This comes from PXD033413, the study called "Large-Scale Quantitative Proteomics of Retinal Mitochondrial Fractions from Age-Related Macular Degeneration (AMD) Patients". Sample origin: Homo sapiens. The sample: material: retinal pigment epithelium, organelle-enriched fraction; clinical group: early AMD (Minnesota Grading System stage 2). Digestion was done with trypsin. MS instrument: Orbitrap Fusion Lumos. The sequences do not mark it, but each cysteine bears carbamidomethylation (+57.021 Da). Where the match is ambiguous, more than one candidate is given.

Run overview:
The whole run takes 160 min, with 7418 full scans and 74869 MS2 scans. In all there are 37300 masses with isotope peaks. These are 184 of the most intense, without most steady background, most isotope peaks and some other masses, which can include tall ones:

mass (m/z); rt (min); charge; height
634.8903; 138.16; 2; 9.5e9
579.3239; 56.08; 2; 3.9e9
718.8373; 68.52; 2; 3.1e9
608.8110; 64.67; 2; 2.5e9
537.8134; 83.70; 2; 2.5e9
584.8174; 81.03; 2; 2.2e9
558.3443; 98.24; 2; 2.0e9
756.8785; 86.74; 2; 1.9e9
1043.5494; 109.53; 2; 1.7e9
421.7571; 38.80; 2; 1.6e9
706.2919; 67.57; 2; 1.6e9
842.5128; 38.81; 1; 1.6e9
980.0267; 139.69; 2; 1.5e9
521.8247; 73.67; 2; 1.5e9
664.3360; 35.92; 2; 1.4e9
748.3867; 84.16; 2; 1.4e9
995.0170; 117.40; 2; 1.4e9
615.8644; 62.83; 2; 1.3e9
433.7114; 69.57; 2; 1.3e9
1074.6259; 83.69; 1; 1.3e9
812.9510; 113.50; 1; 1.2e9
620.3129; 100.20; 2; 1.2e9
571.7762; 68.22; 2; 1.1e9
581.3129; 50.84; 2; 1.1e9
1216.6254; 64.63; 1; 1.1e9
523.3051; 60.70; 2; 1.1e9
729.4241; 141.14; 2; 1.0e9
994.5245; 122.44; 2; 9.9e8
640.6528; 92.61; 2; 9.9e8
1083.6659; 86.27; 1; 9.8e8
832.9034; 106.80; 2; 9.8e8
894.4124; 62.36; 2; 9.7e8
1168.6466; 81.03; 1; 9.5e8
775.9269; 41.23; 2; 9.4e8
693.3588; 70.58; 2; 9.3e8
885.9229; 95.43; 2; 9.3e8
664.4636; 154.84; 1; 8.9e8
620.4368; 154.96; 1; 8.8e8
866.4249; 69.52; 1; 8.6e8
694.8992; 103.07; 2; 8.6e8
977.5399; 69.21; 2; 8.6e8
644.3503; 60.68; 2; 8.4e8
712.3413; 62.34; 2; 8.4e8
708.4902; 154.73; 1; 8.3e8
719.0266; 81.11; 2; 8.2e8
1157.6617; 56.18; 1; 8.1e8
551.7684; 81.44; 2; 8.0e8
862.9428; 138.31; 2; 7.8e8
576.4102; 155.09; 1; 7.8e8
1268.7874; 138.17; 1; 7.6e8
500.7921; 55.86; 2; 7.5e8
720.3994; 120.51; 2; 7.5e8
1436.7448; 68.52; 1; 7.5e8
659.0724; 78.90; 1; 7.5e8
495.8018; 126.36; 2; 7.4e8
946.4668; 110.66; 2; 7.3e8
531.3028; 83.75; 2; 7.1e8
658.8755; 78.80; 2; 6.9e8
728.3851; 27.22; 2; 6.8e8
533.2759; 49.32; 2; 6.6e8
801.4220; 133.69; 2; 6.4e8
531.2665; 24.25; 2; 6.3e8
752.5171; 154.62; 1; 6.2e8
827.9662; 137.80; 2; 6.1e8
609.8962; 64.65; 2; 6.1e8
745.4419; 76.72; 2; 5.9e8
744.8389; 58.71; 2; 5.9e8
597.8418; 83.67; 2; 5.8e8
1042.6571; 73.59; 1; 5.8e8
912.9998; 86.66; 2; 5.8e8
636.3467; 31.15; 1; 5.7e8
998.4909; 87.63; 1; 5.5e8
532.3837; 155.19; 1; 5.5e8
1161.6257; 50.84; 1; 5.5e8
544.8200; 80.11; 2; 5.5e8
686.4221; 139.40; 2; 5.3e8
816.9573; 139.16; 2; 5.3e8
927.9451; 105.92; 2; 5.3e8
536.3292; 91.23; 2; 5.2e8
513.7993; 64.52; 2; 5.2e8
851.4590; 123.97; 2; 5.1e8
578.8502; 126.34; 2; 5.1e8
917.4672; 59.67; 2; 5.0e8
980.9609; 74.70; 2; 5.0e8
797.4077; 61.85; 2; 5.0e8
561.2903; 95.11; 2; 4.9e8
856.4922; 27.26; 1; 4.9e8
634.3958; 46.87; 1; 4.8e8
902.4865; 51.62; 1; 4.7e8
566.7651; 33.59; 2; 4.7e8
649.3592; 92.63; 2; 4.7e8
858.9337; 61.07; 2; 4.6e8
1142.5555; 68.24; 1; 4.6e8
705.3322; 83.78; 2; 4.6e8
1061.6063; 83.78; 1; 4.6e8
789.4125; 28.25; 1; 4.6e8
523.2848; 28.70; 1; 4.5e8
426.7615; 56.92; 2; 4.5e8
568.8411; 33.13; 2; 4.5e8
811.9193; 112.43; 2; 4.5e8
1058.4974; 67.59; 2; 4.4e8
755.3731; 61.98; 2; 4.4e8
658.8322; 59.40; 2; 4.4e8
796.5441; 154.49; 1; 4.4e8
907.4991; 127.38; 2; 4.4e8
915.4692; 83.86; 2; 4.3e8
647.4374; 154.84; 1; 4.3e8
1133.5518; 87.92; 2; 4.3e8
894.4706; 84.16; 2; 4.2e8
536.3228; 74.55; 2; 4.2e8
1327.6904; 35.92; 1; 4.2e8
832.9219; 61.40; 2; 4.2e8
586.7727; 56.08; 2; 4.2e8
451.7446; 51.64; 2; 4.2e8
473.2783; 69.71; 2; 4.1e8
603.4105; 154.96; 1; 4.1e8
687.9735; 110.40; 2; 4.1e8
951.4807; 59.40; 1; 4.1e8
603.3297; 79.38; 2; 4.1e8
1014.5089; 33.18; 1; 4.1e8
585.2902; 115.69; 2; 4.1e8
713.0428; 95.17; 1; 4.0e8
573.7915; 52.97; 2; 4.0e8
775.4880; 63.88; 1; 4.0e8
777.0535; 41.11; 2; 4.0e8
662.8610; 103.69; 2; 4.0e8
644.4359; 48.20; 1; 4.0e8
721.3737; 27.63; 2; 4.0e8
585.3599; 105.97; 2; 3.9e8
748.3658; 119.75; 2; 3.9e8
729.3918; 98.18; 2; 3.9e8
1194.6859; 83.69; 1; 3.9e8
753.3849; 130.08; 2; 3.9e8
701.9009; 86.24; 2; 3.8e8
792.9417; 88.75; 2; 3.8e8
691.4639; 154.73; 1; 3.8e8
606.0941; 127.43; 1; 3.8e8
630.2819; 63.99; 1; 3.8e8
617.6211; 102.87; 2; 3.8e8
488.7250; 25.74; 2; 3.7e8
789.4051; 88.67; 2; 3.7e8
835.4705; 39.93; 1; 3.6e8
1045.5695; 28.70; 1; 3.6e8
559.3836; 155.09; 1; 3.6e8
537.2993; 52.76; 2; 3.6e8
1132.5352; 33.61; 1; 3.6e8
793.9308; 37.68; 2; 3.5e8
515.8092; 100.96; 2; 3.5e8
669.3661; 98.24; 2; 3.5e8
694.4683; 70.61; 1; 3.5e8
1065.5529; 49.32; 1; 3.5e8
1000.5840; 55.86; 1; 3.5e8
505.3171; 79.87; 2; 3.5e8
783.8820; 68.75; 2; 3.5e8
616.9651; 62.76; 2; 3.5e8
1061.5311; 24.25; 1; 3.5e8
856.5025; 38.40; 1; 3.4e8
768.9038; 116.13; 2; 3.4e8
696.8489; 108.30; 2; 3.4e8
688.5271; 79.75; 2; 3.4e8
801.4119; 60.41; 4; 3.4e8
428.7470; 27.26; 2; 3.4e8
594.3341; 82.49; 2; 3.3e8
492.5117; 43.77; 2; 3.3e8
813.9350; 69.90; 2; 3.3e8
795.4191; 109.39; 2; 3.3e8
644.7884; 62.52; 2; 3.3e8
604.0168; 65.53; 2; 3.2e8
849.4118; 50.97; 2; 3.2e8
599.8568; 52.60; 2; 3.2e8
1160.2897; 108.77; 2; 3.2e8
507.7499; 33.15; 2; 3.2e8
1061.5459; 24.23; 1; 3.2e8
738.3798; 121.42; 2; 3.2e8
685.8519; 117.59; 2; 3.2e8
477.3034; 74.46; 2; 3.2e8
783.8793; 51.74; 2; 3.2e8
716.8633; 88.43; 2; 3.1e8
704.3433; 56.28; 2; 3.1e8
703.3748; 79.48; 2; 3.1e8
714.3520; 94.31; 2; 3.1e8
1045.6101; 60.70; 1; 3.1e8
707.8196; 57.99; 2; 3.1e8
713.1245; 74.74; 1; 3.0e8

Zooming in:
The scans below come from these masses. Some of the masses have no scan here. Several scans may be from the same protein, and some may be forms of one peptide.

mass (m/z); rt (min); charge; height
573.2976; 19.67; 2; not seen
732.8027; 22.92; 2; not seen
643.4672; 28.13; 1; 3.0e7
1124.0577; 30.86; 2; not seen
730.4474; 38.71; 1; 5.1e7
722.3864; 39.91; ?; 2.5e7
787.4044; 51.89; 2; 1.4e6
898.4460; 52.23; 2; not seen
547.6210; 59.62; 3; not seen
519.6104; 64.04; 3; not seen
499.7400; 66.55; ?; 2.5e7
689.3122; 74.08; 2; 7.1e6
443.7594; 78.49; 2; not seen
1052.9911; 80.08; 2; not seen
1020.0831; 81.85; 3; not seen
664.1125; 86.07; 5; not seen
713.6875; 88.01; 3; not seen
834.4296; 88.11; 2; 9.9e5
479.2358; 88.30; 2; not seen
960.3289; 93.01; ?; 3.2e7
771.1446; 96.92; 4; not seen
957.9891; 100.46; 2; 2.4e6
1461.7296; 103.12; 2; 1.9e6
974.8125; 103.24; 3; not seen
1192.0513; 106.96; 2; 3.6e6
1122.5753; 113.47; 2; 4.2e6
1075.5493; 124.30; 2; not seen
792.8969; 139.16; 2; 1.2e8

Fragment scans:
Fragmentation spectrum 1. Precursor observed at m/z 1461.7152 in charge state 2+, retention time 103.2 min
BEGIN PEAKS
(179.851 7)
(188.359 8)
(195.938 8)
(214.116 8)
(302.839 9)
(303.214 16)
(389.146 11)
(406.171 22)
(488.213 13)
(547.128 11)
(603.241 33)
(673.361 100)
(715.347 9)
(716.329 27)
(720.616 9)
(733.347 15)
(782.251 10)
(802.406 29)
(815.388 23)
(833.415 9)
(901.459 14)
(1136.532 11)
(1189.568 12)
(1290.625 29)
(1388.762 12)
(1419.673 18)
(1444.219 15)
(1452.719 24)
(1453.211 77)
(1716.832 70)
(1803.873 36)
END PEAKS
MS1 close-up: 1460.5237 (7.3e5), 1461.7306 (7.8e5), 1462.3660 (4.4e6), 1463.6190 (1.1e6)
Interpreted peaks: 303.21 y2 +RK | 673.36 y6 | 802.41 y7 +E | 901.46 y8 +V | 1290.63 y12 | 1419.67 y13 +E | 1716.83 y16 +PSL | 1803.87 y17 +S | 406.17 b3 +QNY | 733.35 b6 +VDL | 389.15 b3-NH3 | 488.21 b4-NH3 | 603.24 b5-NH3 | 715.35 b6-H2O | 716.33 b6-NH3 | 815.39 b7-NH3 | 1189.57 b11-NH3 | 1452.72 parent-H2O++ | 1453.21 parent-NH3++
Best match: QNYVDLVSSLSPSLESSSQVEPGTDRK, 0.90

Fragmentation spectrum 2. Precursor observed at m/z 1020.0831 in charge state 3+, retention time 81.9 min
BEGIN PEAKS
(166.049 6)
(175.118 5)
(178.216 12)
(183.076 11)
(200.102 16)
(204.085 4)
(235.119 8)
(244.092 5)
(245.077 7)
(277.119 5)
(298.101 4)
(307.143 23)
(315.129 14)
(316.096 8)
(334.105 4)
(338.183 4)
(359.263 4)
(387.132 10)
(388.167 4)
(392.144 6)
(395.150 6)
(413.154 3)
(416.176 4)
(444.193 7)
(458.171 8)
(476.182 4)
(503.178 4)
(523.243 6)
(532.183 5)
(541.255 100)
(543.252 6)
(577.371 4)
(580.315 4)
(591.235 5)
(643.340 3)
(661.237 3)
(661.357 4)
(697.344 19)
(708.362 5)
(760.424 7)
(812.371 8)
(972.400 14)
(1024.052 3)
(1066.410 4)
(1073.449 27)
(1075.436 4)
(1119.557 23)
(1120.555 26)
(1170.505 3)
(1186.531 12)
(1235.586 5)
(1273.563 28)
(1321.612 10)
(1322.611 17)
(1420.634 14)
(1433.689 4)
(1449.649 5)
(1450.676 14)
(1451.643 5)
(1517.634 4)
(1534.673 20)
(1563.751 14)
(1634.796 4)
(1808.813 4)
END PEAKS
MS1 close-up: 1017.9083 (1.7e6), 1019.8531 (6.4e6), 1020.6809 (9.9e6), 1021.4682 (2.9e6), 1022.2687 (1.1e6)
Interpreted peaks: 307.14 y2 +CK | 541.26 y4 +PH | 697.34 y6 +GV | 812.37 y7 +D | 972.40 y8 +C | 1073.45 y9 +T | 1186.53 y10 +L | 1273.56 y11 +S | 1420.63 y12 +F | 1534.67 y13 +N | 200.10 b2 +AQ | 315.13 b3 +D | 591.24 b5 +EF | 523.24 y4-H2O | 183.08 b2-NH3 | 298.10 b3-NH3 | 235.12 internal-PH | 244.09 internal-QD | 245.08 internal-DE | 277.12 internal-EF | 388.17 internal-CIN | 392.14 internal-DEF | 395.15 internal-PHC
Best match: AQDEFECANGECINFSLTCDGVPHCK, 0.99
Likely co-fragmented peptide: EGM(+15.99)AALQSDPWQQELYR, 2+, precursor 1019.47. Ions: 175.12 y1 | 334.11 b3 | 338.18 y2 | 476.18 b5 | 708.36 y5 | 1119.56 y8 | 1321.61 y10

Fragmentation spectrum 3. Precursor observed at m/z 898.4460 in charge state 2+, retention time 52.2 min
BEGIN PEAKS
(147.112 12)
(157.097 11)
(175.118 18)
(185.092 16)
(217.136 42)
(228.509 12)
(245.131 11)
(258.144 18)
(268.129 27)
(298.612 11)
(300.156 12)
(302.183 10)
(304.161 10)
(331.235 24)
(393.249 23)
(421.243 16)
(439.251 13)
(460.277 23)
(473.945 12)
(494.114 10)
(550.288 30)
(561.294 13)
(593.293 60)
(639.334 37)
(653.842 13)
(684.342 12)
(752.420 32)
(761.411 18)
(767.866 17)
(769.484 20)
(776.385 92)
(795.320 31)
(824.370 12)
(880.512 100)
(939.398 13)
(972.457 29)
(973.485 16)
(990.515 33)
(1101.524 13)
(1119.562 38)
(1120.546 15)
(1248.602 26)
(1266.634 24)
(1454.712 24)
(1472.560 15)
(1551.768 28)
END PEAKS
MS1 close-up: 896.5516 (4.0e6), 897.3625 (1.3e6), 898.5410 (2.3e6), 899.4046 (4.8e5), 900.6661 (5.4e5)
Interpreted peaks: 175.12 y1 +R | 304.16 y2 +E | 561.29 y4 +KE | 761.41 y6 +SL | 990.52 y8 +TQ | 1119.56 y9 +E | 1266.63 y10 +F | 684.34 y11++ +T | 1454.71 y12 +S | 1551.77 y13 +P | 776.39 y13++ | 245.13 b2 +ML | 973.49 y8-NH3 | 1248.60 y10-H2O | 767.87 y13-NH3++ | 217.14 a2
Best match: MLPSTFETQSLKEER, 0.99

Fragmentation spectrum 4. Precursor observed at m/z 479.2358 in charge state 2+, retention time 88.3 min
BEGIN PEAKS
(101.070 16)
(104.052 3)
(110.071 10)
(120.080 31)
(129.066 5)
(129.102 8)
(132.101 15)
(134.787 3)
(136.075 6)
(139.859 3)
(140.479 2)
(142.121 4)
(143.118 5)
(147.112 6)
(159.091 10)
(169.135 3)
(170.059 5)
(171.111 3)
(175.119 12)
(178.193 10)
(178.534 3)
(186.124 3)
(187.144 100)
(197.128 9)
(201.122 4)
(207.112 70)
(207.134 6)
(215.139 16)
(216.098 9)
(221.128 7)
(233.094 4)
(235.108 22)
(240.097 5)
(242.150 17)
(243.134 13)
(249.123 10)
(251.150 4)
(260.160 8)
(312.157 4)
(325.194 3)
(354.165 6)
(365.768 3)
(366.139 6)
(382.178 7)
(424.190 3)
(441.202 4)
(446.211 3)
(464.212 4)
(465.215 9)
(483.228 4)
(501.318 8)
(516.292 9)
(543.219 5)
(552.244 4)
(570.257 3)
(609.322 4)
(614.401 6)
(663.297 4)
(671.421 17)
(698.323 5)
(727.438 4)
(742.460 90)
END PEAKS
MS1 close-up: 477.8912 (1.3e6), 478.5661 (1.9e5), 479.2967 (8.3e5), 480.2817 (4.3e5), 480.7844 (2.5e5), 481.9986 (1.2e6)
Interpreted peaks: 132.10 y1 +L | 260.16 y2 +Q | 235.11 b2 +SF | 382.18 b3 +F | 483.23 b4 +T | 570.26 b5 +S | 698.32 b6 +Q | 242.15 y2-H2O | 243.13 y2-NH3 | 465.22 b4-H2O | 552.24 b5-H2O | 207.11 a2 | 464.21 internal-FTSQ | 101.07 Q immonium | 120.08 F immonium
Best match: SFFTSQQL, 0.99

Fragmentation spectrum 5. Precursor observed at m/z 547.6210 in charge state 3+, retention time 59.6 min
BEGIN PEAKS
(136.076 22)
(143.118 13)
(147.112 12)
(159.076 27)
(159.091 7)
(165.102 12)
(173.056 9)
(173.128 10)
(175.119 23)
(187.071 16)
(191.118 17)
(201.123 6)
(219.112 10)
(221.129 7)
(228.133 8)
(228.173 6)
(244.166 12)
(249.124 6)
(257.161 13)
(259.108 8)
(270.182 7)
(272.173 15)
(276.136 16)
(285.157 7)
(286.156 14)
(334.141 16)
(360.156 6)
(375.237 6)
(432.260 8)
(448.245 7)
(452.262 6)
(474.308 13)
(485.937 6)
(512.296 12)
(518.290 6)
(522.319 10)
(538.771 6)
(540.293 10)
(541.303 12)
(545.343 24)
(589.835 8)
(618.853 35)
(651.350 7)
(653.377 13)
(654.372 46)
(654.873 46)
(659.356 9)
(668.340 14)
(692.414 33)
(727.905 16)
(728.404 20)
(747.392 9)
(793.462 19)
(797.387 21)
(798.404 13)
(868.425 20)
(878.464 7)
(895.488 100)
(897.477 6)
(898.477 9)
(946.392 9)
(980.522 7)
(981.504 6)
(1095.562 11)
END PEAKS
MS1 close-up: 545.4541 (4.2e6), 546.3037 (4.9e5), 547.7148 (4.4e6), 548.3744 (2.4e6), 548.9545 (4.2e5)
Interpreted peaks: 175.12 y1 +R | 272.17 y2 +P | 522.32 y4 +LH | 651.35 y5 +E | 895.49 y7 +PF | 448.25 y7++ | 512.30 y8++ +K | 618.85 y11++ +GGV | 654.37 y12++ +A | 727.91 y13++ +F | 187.07 b2 +DA | 334.14 b3 +F | 878.46 y7-NH3 | 159.08 a2 | 276.14 internal-FAG | 285.16 internal-AGGV | 654.87 y12++ iso1 | 728.40 y13++ iso1
Best match: DAFAGGVKPFELHPR, 0.99
Likely co-fragmented peptide: GDETFAVLSR, 2+, precursor 547.78. Ions: 173.06 b2 | 375.24 y3 | 474.31 y4 | 545.34 y5 | 692.41 y6 | 793.46 y7

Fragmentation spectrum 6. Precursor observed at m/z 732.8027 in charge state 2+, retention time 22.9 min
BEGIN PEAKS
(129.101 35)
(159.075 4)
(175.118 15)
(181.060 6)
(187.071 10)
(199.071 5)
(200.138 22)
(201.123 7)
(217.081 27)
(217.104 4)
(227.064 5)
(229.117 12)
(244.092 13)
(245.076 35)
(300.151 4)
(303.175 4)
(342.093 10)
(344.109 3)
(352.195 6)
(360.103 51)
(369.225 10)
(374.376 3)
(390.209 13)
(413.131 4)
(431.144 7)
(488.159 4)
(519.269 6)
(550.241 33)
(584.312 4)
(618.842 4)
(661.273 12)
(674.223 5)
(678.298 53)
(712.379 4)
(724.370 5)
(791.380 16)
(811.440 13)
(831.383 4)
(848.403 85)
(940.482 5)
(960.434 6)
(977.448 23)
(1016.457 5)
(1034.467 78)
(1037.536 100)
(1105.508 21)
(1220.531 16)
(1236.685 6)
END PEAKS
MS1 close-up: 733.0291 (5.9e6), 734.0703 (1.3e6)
Interpreted peaks: 175.12 y1 +R | 303.18 y2 +Q | 390.21 y3 +S | 550.24 y4 +C | 678.30 y5 +Q | 791.38 y6 +I | 848.40 y7 +G | 977.45 y8 +E | 1034.47 y9 +G | 1105.51 y10 +A | 1220.53 y11 +D | 245.08 b2 +DE | 360.10 b3 +D | 431.14 b4 +A | 488.16 b5 +G | 674.22 b7 +EG | 661.27 y5-NH3 | 831.38 y7-NH3 | 1016.46 y9-H2O | 227.06 b2-H2O | 342.09 b3-H2O | 413.13 b4-H2O | 217.08 a2 | 159.08 internal-DA-CO | 187.07 internal-DA | 244.09 internal-DAG
Best match: DEDAGEGIQCSQR, 0.99

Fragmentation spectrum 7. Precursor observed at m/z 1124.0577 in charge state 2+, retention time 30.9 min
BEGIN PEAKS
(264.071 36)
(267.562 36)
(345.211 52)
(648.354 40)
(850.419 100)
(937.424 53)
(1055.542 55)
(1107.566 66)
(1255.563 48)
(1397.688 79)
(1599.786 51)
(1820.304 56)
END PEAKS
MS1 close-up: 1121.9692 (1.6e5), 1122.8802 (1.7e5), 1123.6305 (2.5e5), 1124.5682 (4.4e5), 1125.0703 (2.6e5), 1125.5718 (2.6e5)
Interpreted peaks: 345.21 y3 +PTK | 1055.54 y10 | 1397.69 y14 | 1599.79 y16 +SD | 937.42 y18++ +HH | 648.35 b5 | 850.42 b7 +SD
Best match: FILHHSDPASSPQNVANSPTK, 0.60

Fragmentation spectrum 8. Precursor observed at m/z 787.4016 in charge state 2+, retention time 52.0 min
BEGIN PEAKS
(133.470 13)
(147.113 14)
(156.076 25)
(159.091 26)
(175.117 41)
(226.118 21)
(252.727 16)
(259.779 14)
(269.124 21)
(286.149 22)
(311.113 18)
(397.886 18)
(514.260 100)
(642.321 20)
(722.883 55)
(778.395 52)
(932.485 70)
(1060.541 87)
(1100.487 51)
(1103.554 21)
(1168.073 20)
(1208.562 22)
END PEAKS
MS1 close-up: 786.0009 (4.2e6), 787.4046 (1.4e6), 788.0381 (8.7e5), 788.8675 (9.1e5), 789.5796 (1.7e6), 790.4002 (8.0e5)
Interpreted peaks: 175.12 y1 +R | 932.49 y8 | 1060.54 y9 +Q | 722.88 y12++ +RLD | 286.15 b2 +ER | 514.26 b4 +LD | 642.32 b5 +Q | 1100.49 b9 | 269.12 b2-NH3 | 778.40 parent-H2O++ | 226.12 internal-QP
Best match: ERLDQPMTEIVSR, 0.99

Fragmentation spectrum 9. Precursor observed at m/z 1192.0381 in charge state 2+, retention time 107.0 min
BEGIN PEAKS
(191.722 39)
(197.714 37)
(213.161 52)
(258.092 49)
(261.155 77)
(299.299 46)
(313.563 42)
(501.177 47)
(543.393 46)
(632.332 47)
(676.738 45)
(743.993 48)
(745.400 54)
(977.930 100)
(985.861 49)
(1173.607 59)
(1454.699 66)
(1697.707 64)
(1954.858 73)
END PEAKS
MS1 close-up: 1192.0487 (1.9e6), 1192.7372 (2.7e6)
Interpreted peaks: 261.16 y2 +NK | 632.33 y5 +EEI | 745.40 y6 +L | 1454.70 y12 | 1954.86 y16 | 977.93 y16++ | 213.16 b2 +IV | 258.09 internal-PC | 501.18 internal-PCNE
Best match: IVDTPCNEMNTDTFLEEINK, 0.90

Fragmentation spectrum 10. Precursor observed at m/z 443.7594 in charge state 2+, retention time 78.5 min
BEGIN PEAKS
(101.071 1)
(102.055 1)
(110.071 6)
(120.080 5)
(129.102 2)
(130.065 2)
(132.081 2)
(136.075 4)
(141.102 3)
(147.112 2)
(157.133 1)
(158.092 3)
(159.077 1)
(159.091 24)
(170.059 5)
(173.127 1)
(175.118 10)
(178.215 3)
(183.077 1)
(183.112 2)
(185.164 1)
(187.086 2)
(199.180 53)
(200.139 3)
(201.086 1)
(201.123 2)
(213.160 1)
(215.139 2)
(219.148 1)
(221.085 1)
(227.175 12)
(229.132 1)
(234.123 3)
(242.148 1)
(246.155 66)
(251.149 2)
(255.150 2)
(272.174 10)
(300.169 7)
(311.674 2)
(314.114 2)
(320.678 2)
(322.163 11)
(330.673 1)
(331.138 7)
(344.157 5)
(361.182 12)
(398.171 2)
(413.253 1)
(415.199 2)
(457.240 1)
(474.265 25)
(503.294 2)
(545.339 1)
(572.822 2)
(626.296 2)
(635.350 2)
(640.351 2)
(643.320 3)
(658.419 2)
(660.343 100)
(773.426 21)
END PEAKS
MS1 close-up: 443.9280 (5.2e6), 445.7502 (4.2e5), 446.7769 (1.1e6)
Interpreted peaks: 175.12 y1 +R | 246.16 y2 +A | 361.18 y3 +D | 474.27 y4 +I | 660.34 y5 +W | 330.67 y5++ | 773.43 y6 +L | 227.18 b2 +IL | 413.25 b3 +W | 158.09 y1-NH3 | 344.16 y3-NH3 | 457.24 y4-NH3 | 643.32 y5-NH3 | 322.16 y5-NH3++ | 199.18 a2 | 272.17 internal-LW-CO | 300.17 internal-LW | 415.20 internal-WID | 159.09 W immonium
Best match: ILWIDAR, 0.99

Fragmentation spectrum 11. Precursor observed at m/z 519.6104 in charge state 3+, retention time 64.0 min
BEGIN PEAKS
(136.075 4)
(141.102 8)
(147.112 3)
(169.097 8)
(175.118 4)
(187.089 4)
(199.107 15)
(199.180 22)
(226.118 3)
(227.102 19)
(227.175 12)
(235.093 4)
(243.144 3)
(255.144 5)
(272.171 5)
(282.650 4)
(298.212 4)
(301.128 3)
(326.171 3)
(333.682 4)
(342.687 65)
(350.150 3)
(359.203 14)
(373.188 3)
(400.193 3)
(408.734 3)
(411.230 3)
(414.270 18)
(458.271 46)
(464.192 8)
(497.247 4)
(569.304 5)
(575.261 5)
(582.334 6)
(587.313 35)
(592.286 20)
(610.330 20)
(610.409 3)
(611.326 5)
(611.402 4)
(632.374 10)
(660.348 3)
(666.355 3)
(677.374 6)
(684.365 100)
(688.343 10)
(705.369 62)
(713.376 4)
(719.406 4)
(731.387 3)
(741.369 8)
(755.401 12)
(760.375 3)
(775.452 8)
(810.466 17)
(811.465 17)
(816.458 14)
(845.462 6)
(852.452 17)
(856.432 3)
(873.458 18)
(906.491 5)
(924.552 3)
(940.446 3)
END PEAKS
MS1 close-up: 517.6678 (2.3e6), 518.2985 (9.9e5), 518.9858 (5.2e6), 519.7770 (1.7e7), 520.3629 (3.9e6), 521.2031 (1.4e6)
Interpreted peaks: 175.12 y1 +R | 272.17 y2 +P | 359.20 y3 +S | 458.27 y4 +V | 587.31 y5 +E | 684.37 y6 +P | 342.69 y6++ | 755.40 y7 +A | 852.45 y8 +P | 243.14 b2 +KN | 592.29 b4 +WY | 705.37 b5 +L | 873.46 b7 +PA | 255.14 y2-NH3 | 569.30 y5-H2O | 666.36 y6-H2O | 333.68 y6-H2O++ | 226.12 b2-NH3 | 575.26 b4-NH3 | 688.34 b5-NH3 | 856.43 b7-NH3 | 677.37 a5 | 845.46 a7 | 141.10 internal-PA-CO | 169.10 internal-PA | 199.11 internal-PE-CO | 227.10 internal-PE | 301.13 internal-NW | 326.17 internal-PEV | 350.15 internal-WY | 464.19 internal-NWY | 136.08 Y immonium
Best match: KNWYLPAPEVSPR, 0.99

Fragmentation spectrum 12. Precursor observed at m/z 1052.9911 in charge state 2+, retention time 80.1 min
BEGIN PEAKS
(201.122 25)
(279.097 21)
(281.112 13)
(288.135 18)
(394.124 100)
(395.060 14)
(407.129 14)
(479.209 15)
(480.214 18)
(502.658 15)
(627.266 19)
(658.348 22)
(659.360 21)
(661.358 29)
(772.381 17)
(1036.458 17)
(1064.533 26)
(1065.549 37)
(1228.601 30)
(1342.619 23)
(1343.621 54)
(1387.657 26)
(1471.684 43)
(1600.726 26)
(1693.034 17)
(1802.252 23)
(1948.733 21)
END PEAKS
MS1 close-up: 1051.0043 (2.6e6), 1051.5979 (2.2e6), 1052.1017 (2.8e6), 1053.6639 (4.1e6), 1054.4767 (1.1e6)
Interpreted peaks: 1228.60 y10 | 279.10 b2 +YD | 394.12 b3 +D | 1387.66 b12-H2O
Best match: YDDNQKLAQLSENEYFK, 0.60

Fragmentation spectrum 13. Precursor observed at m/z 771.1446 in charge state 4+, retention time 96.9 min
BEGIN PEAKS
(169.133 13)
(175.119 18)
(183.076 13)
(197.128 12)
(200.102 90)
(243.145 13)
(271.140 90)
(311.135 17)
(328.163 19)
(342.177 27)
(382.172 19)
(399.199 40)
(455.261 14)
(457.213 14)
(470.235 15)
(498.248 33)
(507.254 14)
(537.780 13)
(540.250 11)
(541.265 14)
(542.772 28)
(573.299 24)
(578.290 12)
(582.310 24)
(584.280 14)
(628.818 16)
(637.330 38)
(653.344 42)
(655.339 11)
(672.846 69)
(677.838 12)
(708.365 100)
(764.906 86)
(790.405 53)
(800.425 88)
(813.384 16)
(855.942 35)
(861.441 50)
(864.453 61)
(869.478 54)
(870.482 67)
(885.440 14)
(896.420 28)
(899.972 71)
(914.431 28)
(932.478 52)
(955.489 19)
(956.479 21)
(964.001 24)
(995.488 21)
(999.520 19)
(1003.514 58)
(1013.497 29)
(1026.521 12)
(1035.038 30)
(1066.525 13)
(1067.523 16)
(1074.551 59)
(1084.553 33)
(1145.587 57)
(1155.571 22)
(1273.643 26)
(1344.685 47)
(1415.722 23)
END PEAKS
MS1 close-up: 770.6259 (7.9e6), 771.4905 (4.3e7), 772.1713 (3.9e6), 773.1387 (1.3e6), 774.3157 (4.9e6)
Interpreted peaks: 175.12 y1 +R | 582.31 y5 | 653.34 y6 +A | 790.41 y7 +H | 861.44 y8 +A | 932.48 y9 +A | 1003.51 y10 +A | 1074.55 y11 +A | 537.78 y11++ | 1145.59 y12 +A | 573.30 y12++ | 1273.64 y13 +Q | 637.33 y13++ | 1344.69 y14 +A | 672.85 y14++ | 1415.72 y15 +A | 708.37 y15++ | 764.91 y16++ +L | 800.43 y17++ +A | 864.45 y18++ +Q | 899.97 y19++ +A | 964.00 y20++ +Q | 999.52 y21++ +A | 1035.04 y22++ +A | 200.10 b3 +GAA | 271.14 b4 +A | 399.20 b5 +Q | 584.28 b7 +GQ | 813.38 b9 +TQ | 914.43 b10 +T | 1013.50 b11 +V | 1155.57 b13 +AA | 628.82 y13-NH3++ | 855.94 y18-NH3++ | 955.49 y20-NH3++ | 1026.52 y22-NH3++ | 382.17 b5-NH3 | 896.42 b10-H2O | 995.49 b11-H2O | 1066.53 b12-H2O | 243.15 a4 | 328.16 internal-QAQ | 342.18 internal-AAAQ | 1067.52 b12-H2O iso1
Best match: GAAAQGQTQTVAAQAQALAAQAAAAAHAAQAHR, 0.99

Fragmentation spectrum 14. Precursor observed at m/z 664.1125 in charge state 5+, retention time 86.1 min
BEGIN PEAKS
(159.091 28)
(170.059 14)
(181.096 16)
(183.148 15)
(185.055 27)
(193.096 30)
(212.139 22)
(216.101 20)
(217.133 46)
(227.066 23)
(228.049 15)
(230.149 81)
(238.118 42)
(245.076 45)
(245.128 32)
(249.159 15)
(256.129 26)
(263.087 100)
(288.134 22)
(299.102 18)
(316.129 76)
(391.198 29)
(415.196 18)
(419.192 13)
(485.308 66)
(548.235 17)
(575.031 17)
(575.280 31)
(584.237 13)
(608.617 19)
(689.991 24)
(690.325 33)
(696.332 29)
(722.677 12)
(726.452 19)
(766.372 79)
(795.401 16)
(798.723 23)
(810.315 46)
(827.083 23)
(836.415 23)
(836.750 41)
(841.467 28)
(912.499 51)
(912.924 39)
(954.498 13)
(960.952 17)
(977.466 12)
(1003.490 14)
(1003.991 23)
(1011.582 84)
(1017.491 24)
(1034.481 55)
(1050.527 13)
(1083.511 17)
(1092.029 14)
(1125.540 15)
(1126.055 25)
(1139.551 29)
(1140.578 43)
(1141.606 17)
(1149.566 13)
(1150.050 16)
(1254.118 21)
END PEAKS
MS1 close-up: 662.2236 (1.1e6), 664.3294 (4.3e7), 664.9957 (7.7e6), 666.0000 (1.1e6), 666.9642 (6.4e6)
Interpreted peaks: 263.09 y2 +DE | 810.32 y7 | 230.15 b2 +TK | 1092.03 b19++ | 766.37 b20+++ +N | 798.72 b21+++ +P | 1254.12 b22++ +L | 836.42 b22+++ | 245.08 y2-H2O | 212.14 b2-H2O | 1083.51 b19-NH3++ | 238.12 internal-PTG-H2O | 256.13 internal-PTG | 419.19 internal-PTGY | 548.24 internal-PTGYE | 159.09 W immonium | 836.75 b22+++ iso1
Best match: TKPFPWGDGNHTLFHNPHVNPLPTGYEDE, 0.60
Likely co-fragmented peptide: WEVADLQPQLK, 2+, precursor 663.85. Ions: 316.13 b2 | 415.20 b3 | 485.31 y4 | 726.45 y6 | 1011.58 y9

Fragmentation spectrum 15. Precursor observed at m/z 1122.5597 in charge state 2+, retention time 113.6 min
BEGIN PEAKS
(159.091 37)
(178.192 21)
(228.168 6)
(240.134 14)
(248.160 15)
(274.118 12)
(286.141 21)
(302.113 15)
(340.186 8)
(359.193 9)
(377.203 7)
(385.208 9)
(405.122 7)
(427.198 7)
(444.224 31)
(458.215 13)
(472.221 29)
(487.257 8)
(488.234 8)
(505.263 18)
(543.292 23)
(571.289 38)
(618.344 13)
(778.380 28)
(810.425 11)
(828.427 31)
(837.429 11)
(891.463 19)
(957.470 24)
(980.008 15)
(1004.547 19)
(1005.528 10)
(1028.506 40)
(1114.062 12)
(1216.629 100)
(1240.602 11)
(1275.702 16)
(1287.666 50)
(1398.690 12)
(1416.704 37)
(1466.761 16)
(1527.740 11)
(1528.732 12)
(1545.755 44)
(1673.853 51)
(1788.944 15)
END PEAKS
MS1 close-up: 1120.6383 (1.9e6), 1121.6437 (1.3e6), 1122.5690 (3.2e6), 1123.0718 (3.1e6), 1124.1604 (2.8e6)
Interpreted peaks: 248.16 y2 +TK | 377.20 y3 +E | 505.26 y4 +Q | 618.34 y5 +L | 778.38 y6 +C | 891.46 y7 +L | 1004.55 y8 +I | 1216.63 y10 +PD | 1287.67 y11 +A | 1416.70 y12 +E | 1545.76 y13 +E | 1673.85 y14 +K | 837.43 y14++ | 980.01 y16++ +WV | 286.14 b3 +GLD | 472.22 b4 +W | 571.29 b5 +V | 828.43 b7 +KE | 957.47 b8 +E | 1028.51 b9 +A | 1240.60 b11 +PD | 1466.76 b13 +IL | 359.19 y3-H2O | 487.26 y4-H2O | 488.23 y4-NH3 | 1398.69 y12-H2O | 1527.74 y13-H2O | 1528.73 y13-NH3 | 810.43 b7-H2O | 444.22 a4 | 543.29 a5 | 1114.06 parent-NH3++ | 274.12 internal-DW-CO | 302.11 internal-DW | 159.09 W immonium
Best match: GLDWVKEEAPDILCLQETK, 0.99

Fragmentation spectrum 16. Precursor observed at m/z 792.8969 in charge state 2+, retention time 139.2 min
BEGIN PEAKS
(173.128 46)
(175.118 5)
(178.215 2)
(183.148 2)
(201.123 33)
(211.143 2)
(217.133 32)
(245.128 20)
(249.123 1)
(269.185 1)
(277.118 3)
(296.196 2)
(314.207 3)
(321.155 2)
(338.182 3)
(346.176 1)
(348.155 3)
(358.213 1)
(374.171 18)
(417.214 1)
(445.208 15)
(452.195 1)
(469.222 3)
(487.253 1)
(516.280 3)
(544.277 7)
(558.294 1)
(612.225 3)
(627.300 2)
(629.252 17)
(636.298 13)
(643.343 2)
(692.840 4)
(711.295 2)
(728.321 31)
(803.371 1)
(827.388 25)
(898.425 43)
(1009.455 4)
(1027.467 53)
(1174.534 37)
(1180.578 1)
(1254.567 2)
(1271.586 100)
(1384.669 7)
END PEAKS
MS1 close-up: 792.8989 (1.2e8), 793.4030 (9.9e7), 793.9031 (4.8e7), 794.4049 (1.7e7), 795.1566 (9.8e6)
Interpreted peaks: 175.12 y1 +R | 338.18 y2 +Y | 469.22 y3 +M | 629.25 y4 +C | 728.32 y5 +V | 827.39 y6 +V | 898.43 y7 +A | 1027.47 y8 +E | 1174.53 y9 +F | 1271.59 y10 +P | 636.30 y10++ | 1384.67 y11 +L | 692.84 y11++ | 201.12 b2 +SI | 314.21 b3 +L | 321.16 y2-NH3 | 452.20 y3-NH3 | 612.23 y4-NH3 | 711.30 y5-NH3 | 1009.46 y8-H2O | 1254.57 y10-NH3 | 296.20 b3-H2O | 173.13 a2 | 183.15 internal-LP-CO | 211.14 internal-LP | 217.13 internal-PF-CO | 245.13 internal-PF | 249.12 internal-FE-CO | 277.12 internal-FE | 348.16 internal-FEA | 358.21 internal-LPF | 374.17 internal-PFE | 445.21 internal-PFEA | 487.25 internal-LPFE | 544.28 internal-PFEAV | 643.34 internal-PFEAVV
Best match: SILPFEAVVCMYR, 0.99

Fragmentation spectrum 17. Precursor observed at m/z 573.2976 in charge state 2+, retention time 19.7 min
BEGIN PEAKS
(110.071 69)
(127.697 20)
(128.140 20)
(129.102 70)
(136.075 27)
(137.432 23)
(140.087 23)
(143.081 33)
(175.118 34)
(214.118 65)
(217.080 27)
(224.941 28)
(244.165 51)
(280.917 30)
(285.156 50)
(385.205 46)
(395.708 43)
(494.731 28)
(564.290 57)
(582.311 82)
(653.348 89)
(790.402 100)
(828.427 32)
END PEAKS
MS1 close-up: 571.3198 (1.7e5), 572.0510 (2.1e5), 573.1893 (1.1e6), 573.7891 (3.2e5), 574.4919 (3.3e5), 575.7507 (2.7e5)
Relative to scan 13, this peptide measures about 1935.97 Da lighter. Recurring here: scan 13's y1, y5, y6 and y7.
Interpreted peaks: 175.12 y1 +R | 582.31 y5 | 653.35 y6 +A | 790.40 y7 +H | 395.71 y7++ | 143.08 b2 +AA | 214.12 b3 +A | 285.16 b4 +A | 564.29 b7 +AHA | 110.07 H immonium
Best match: AAAAAHAAQAHR, 0.99

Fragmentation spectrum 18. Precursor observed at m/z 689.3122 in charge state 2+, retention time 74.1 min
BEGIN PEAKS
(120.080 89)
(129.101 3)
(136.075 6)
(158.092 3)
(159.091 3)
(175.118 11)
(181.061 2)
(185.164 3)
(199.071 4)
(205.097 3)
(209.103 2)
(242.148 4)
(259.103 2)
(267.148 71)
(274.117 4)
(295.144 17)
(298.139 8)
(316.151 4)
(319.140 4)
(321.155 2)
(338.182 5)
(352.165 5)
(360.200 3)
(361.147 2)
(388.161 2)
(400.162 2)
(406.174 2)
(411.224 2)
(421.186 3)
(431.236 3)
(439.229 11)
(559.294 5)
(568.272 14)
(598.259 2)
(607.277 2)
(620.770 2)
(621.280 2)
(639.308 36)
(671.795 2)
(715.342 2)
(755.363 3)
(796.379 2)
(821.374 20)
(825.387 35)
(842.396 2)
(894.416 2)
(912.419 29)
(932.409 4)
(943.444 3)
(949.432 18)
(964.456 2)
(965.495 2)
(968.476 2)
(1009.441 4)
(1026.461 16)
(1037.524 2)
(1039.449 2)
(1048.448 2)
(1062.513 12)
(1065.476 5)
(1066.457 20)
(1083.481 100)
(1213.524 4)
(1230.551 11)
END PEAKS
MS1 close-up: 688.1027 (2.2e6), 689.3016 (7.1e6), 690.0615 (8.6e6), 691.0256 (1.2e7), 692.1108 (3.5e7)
Interpreted peaks: 175.12 y1 +R | 338.18 y2 +Y | 439.23 y3 +T | 568.27 y4 +E | 639.31 y5 +A | 825.39 y6 +W | 912.42 y7 +S | 1026.46 y8 +N | 1083.48 y9 +G | 1230.55 y10 +F | 295.14 b2 +FF | 352.17 b3 +G | 158.09 y1-NH3 | 321.16 y2-NH3 | 894.42 y7-H2O | 1009.44 y8-NH3 | 1065.48 y9-H2O | 1066.46 y9-NH3 | 1213.52 y10-NH3 | 267.15 a2 | 205.10 internal-FG | 259.10 internal-GNS | 274.12 internal-SW | 319.14 internal-FGN | 388.16 internal-NSW | 406.17 internal-FGNS | 120.08 F immonium | 136.08 Y immonium | 159.09 W immonium
Best match: FFGNSWAETYR, 0.99

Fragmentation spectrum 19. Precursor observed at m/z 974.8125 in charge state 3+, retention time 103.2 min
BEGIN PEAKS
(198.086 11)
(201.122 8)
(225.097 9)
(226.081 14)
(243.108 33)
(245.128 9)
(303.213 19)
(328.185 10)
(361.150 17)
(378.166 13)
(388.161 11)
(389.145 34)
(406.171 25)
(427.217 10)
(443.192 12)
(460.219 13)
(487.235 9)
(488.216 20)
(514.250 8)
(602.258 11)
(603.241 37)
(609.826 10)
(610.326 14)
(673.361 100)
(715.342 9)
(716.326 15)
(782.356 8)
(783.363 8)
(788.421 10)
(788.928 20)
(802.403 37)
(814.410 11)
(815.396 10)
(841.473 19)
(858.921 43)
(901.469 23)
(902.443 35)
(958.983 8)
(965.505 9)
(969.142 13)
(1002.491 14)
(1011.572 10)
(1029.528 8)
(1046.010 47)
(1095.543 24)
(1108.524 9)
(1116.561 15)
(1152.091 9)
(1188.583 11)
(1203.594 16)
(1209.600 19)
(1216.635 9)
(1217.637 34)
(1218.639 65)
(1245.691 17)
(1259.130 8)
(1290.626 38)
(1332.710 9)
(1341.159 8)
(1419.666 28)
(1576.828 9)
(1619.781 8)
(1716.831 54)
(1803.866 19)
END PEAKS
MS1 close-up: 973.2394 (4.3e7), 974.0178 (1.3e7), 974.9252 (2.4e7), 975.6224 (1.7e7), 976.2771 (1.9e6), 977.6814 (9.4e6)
Same neutral mass as scan 1, at another charge and at about the same time. Recurring here: scan 1's y2, y6, y7, y8, y12, y13, y16 and y17.
Interpreted peaks: 303.21 y2 +RK | 673.36 y6 | 802.40 y7 +E | 901.47 y8 +V | 1029.53 y9 +Q | 1116.56 y10 +S | 1203.59 y11 +S | 1290.63 y12 +S | 1419.67 y13 +E | 1619.78 y15 +SL | 1716.83 y16 +P | 858.92 y16++ | 1803.87 y17 +S | 902.44 y17++ | 958.98 y18++ +L | 1002.49 y19++ +S | 1046.01 y20++ +S | 1095.54 y21++ +V | 1152.09 y22++ +L | 1209.60 y23++ +D | 1259.13 y24++ +V | 243.11 b2 +QN | 406.17 b3 +Y | 225.10 b2-H2O | 226.08 b2-NH3 | 388.16 b3-H2O | 389.15 b3-NH3 | 488.22 b4-NH3 | 602.26 b5-H2O | 603.24 b5-NH3 | 715.34 b6-H2O | 716.33 b6-NH3 | 814.41 b7-H2O | 815.40 b7-NH3 | 1188.58 b11-H2O | 969.14 parent-NH3+++ | 201.12 internal-SL | 328.19 internal-VDL | 378.17 internal-YVD | 427.22 internal-PSLE | 514.25 internal-PSLES
Best match: QNYVDLVSSLSPSLESSSQVEPGTDRK, 0.99

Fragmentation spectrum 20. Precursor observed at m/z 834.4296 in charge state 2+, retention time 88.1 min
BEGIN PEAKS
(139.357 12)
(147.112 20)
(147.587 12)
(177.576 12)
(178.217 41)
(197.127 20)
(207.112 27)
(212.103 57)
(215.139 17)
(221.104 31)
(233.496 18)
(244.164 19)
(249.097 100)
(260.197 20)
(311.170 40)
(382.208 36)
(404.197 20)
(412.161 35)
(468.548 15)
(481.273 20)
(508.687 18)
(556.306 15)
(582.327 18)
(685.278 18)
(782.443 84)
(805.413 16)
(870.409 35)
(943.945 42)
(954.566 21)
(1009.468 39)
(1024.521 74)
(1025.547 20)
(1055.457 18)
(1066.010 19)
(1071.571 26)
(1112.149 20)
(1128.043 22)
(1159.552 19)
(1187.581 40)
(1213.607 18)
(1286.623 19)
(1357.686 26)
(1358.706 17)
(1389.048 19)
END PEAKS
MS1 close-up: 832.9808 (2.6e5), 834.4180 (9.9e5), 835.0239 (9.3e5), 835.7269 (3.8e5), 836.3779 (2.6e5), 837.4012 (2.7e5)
Interpreted peaks: 147.11 y1 +K | 260.20 y2 +L | 1024.52 y9 | 1187.58 y10 +Y | 1357.69 y12 +AV | 212.10 b2 +PN | 311.17 b3 +V | 382.21 b4 +A | 481.27 b5 +V
Best match: PNVAVYPHNGMIDLK, 0.99

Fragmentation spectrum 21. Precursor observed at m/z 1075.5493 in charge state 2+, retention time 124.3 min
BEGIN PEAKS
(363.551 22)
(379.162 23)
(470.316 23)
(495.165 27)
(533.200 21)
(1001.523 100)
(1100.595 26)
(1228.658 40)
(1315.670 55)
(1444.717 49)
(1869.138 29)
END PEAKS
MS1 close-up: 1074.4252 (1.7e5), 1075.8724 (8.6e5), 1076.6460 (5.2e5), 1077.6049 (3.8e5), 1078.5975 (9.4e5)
Interpreted peaks: 1001.52 y9 | 1100.60 y10 +V | 1228.66 y12 +GA | 1315.67 y13 +S | 1444.72 y14 +E | 379.16 b3 +QSY
Best match: QSYLTLESGAVPLLEDTASR, 0.90

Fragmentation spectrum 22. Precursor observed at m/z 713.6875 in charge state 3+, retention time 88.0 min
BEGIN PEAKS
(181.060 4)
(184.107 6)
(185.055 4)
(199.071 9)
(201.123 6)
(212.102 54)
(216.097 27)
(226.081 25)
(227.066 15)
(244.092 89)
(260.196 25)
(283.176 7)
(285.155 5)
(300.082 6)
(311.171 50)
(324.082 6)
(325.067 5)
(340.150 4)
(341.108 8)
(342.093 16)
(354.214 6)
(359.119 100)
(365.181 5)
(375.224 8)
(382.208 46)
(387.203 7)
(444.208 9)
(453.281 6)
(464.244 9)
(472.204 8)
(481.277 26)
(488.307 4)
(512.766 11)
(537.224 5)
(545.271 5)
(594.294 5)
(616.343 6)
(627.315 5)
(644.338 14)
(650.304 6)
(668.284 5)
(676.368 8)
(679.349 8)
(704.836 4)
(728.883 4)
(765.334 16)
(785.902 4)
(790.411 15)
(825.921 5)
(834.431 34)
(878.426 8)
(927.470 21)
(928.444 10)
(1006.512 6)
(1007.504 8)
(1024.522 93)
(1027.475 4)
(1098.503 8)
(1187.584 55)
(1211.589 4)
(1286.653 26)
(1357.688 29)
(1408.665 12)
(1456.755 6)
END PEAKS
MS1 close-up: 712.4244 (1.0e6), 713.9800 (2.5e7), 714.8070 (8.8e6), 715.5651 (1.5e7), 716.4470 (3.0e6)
Relative to scan 20, this peptide measures about 471.20 Da heavier. Shared peaks include scan 20's y2, y9, y10 and y12.
Interpreted peaks: 260.20 y2 +LK | 375.22 y3 +D | 488.31 y4 +I | 676.37 y6 +GM | 790.41 y7 +N | 927.47 y8 +H | 1024.52 y9 +P | 512.77 y9++ | 1187.58 y10 +Y | 594.29 y10++ | 1286.65 y11 +V | 1357.69 y12 +A | 679.35 y12++ | 1456.76 y13 +V | 728.88 y13++ | 785.90 y14++ +N | 834.43 y15++ +P | 244.09 b2 +NE | 359.12 b3 +D | 472.20 b4 +I | 1006.51 y9-H2O | 1007.50 y9-NH3 | 825.92 y15-NH3++ | 226.08 b2-H2O | 227.07 b2-NH3 | 341.11 b3-H2O | 342.09 b3-NH3 | 765.33 b7-NH3 | 1098.50 b10-NH3 | 216.10 a2 | 444.21 a4 | 184.11 internal-PN-CO | 212.10 internal-PN | 285.16 internal-NVA | 311.17 internal-PNV | 382.21 internal-PNVA | 481.28 internal-PNVAV | 537.22 internal-PHNGM | 644.34 internal-PNVAVY | 650.30 internal-PHNGMI
Best match: NEDIPNVAVYPHNGMIDLK, 0.99

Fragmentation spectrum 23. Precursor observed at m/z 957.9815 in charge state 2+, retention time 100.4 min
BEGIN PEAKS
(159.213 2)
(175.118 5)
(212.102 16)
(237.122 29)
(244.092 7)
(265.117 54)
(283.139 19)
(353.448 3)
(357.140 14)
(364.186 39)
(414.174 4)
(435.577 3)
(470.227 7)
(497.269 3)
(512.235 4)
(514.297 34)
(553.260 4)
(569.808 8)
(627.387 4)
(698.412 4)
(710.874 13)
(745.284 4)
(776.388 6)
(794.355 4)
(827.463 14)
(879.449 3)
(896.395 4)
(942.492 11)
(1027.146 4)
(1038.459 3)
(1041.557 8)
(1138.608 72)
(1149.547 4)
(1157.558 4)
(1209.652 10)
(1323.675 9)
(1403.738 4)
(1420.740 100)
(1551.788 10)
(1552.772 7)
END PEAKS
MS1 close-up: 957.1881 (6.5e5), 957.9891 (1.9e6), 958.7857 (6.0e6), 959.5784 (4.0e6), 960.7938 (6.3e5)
Interpreted peaks: 175.12 y1 +R | 514.30 y4 +PLE | 627.39 y5 +I | 698.41 y6 +A | 827.46 y7 +E | 942.49 y8 +D | 1041.56 y9 +V | 1138.61 y10 +P | 569.81 y10++ | 1209.65 y11 +A | 1323.68 y12 +N | 1420.74 y13 +P | 710.87 y13++ | 1551.79 y14 +M | 776.39 y14++ | 265.12 b2 +TY | 364.19 b3 +V | 497.27 y4-NH3 | 1403.74 y13-NH3 | 237.12 a2 | 212.10 internal-PN | 283.14 internal-PNA | 512.24 internal-PVDEA
Best match: TYVMPNAPVDEAIPLER, 0.99

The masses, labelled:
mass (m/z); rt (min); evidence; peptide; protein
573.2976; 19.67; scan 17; AAAAAHAAQAHR; PI4K2A
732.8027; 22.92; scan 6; DEDAGEGIQCSQR; TMEM175
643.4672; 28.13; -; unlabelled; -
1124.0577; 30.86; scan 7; FILHHSDPASSPQNVANSPTK (uncertain); TXNDC11, if the peptide is right
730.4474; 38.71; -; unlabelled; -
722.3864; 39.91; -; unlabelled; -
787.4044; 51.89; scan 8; ERLDQPMTEIVSR; UBA1
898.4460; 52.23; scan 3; MLPSTFETQSLKEER; LETM1
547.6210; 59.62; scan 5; DAFAGGVKPFELHPR; TECPR2
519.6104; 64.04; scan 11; KNWYLPAPEVSPR; ERMP1
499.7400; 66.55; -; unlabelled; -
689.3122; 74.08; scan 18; FFGNSWAETYR; AKR7A2
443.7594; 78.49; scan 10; ILWIDAR; LRP1
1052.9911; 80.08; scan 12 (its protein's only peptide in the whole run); YDDNQKLAQLSENEYFK (uncertain); CBLB, if the peptide is right (rests on one peptide)
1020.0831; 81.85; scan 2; AQDEFECANGECINFSLTCDGVPHCK; LRP1
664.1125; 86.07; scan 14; TKPFPWGDGNHTLFHNPHVNPLPTGYEDE (uncertain); COX6A1, if the peptide is right
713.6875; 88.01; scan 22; NEDIPNVAVYPHNGMIDLK; ATP1B3
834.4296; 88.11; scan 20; PNVAVYPHNGMIDLK; ATP1B3
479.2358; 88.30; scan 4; SFFTSQQL; FECH
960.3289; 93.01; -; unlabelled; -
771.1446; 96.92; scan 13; GAAAQGQTQTVAAQAQALAAQAAAAAHAAQAHR; PI4K2A
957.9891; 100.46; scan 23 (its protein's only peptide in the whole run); TYVMPNAPVDEAIPLER; ENDOG (rests on one peptide)
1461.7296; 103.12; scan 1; QNYVDLVSSLSPSLESSSQVEPGTDRK; ECI2
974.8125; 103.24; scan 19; QNYVDLVSSLSPSLESSSQVEPGTDRK; ECI2
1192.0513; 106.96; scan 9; IVDTPCNEMNTDTFLEEINK; NPEPL1
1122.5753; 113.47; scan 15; GLDWVKEEAPDILCLQETK; APEX1
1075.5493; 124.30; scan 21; QSYLTLESGAVPLLEDTASR; SYNE2
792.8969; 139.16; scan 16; SILPFEAVVCMYR; RDH10

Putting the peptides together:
- Scans 2 and 10: 2 peptides of Prolow-density lipoprotein receptor-related protein 1 (LRP1, Q07954). These scans cover residues 1448-1454 and 2526-2551 of its 4544 residues.
- Scans 13 and 17: 2 peptides of Phosphatidylinositol 4-kinase type 2-alpha (PI4K2A, Q9BTU6). These scans cover residues 67-99 of its 479 residues.
- Scans 20 and 22: 2 peptides of Sodium/potassium-transporting ATPase subunit beta-3 (ATP1B3, P54709). These scans cover residues 195-213 of its 279 residues.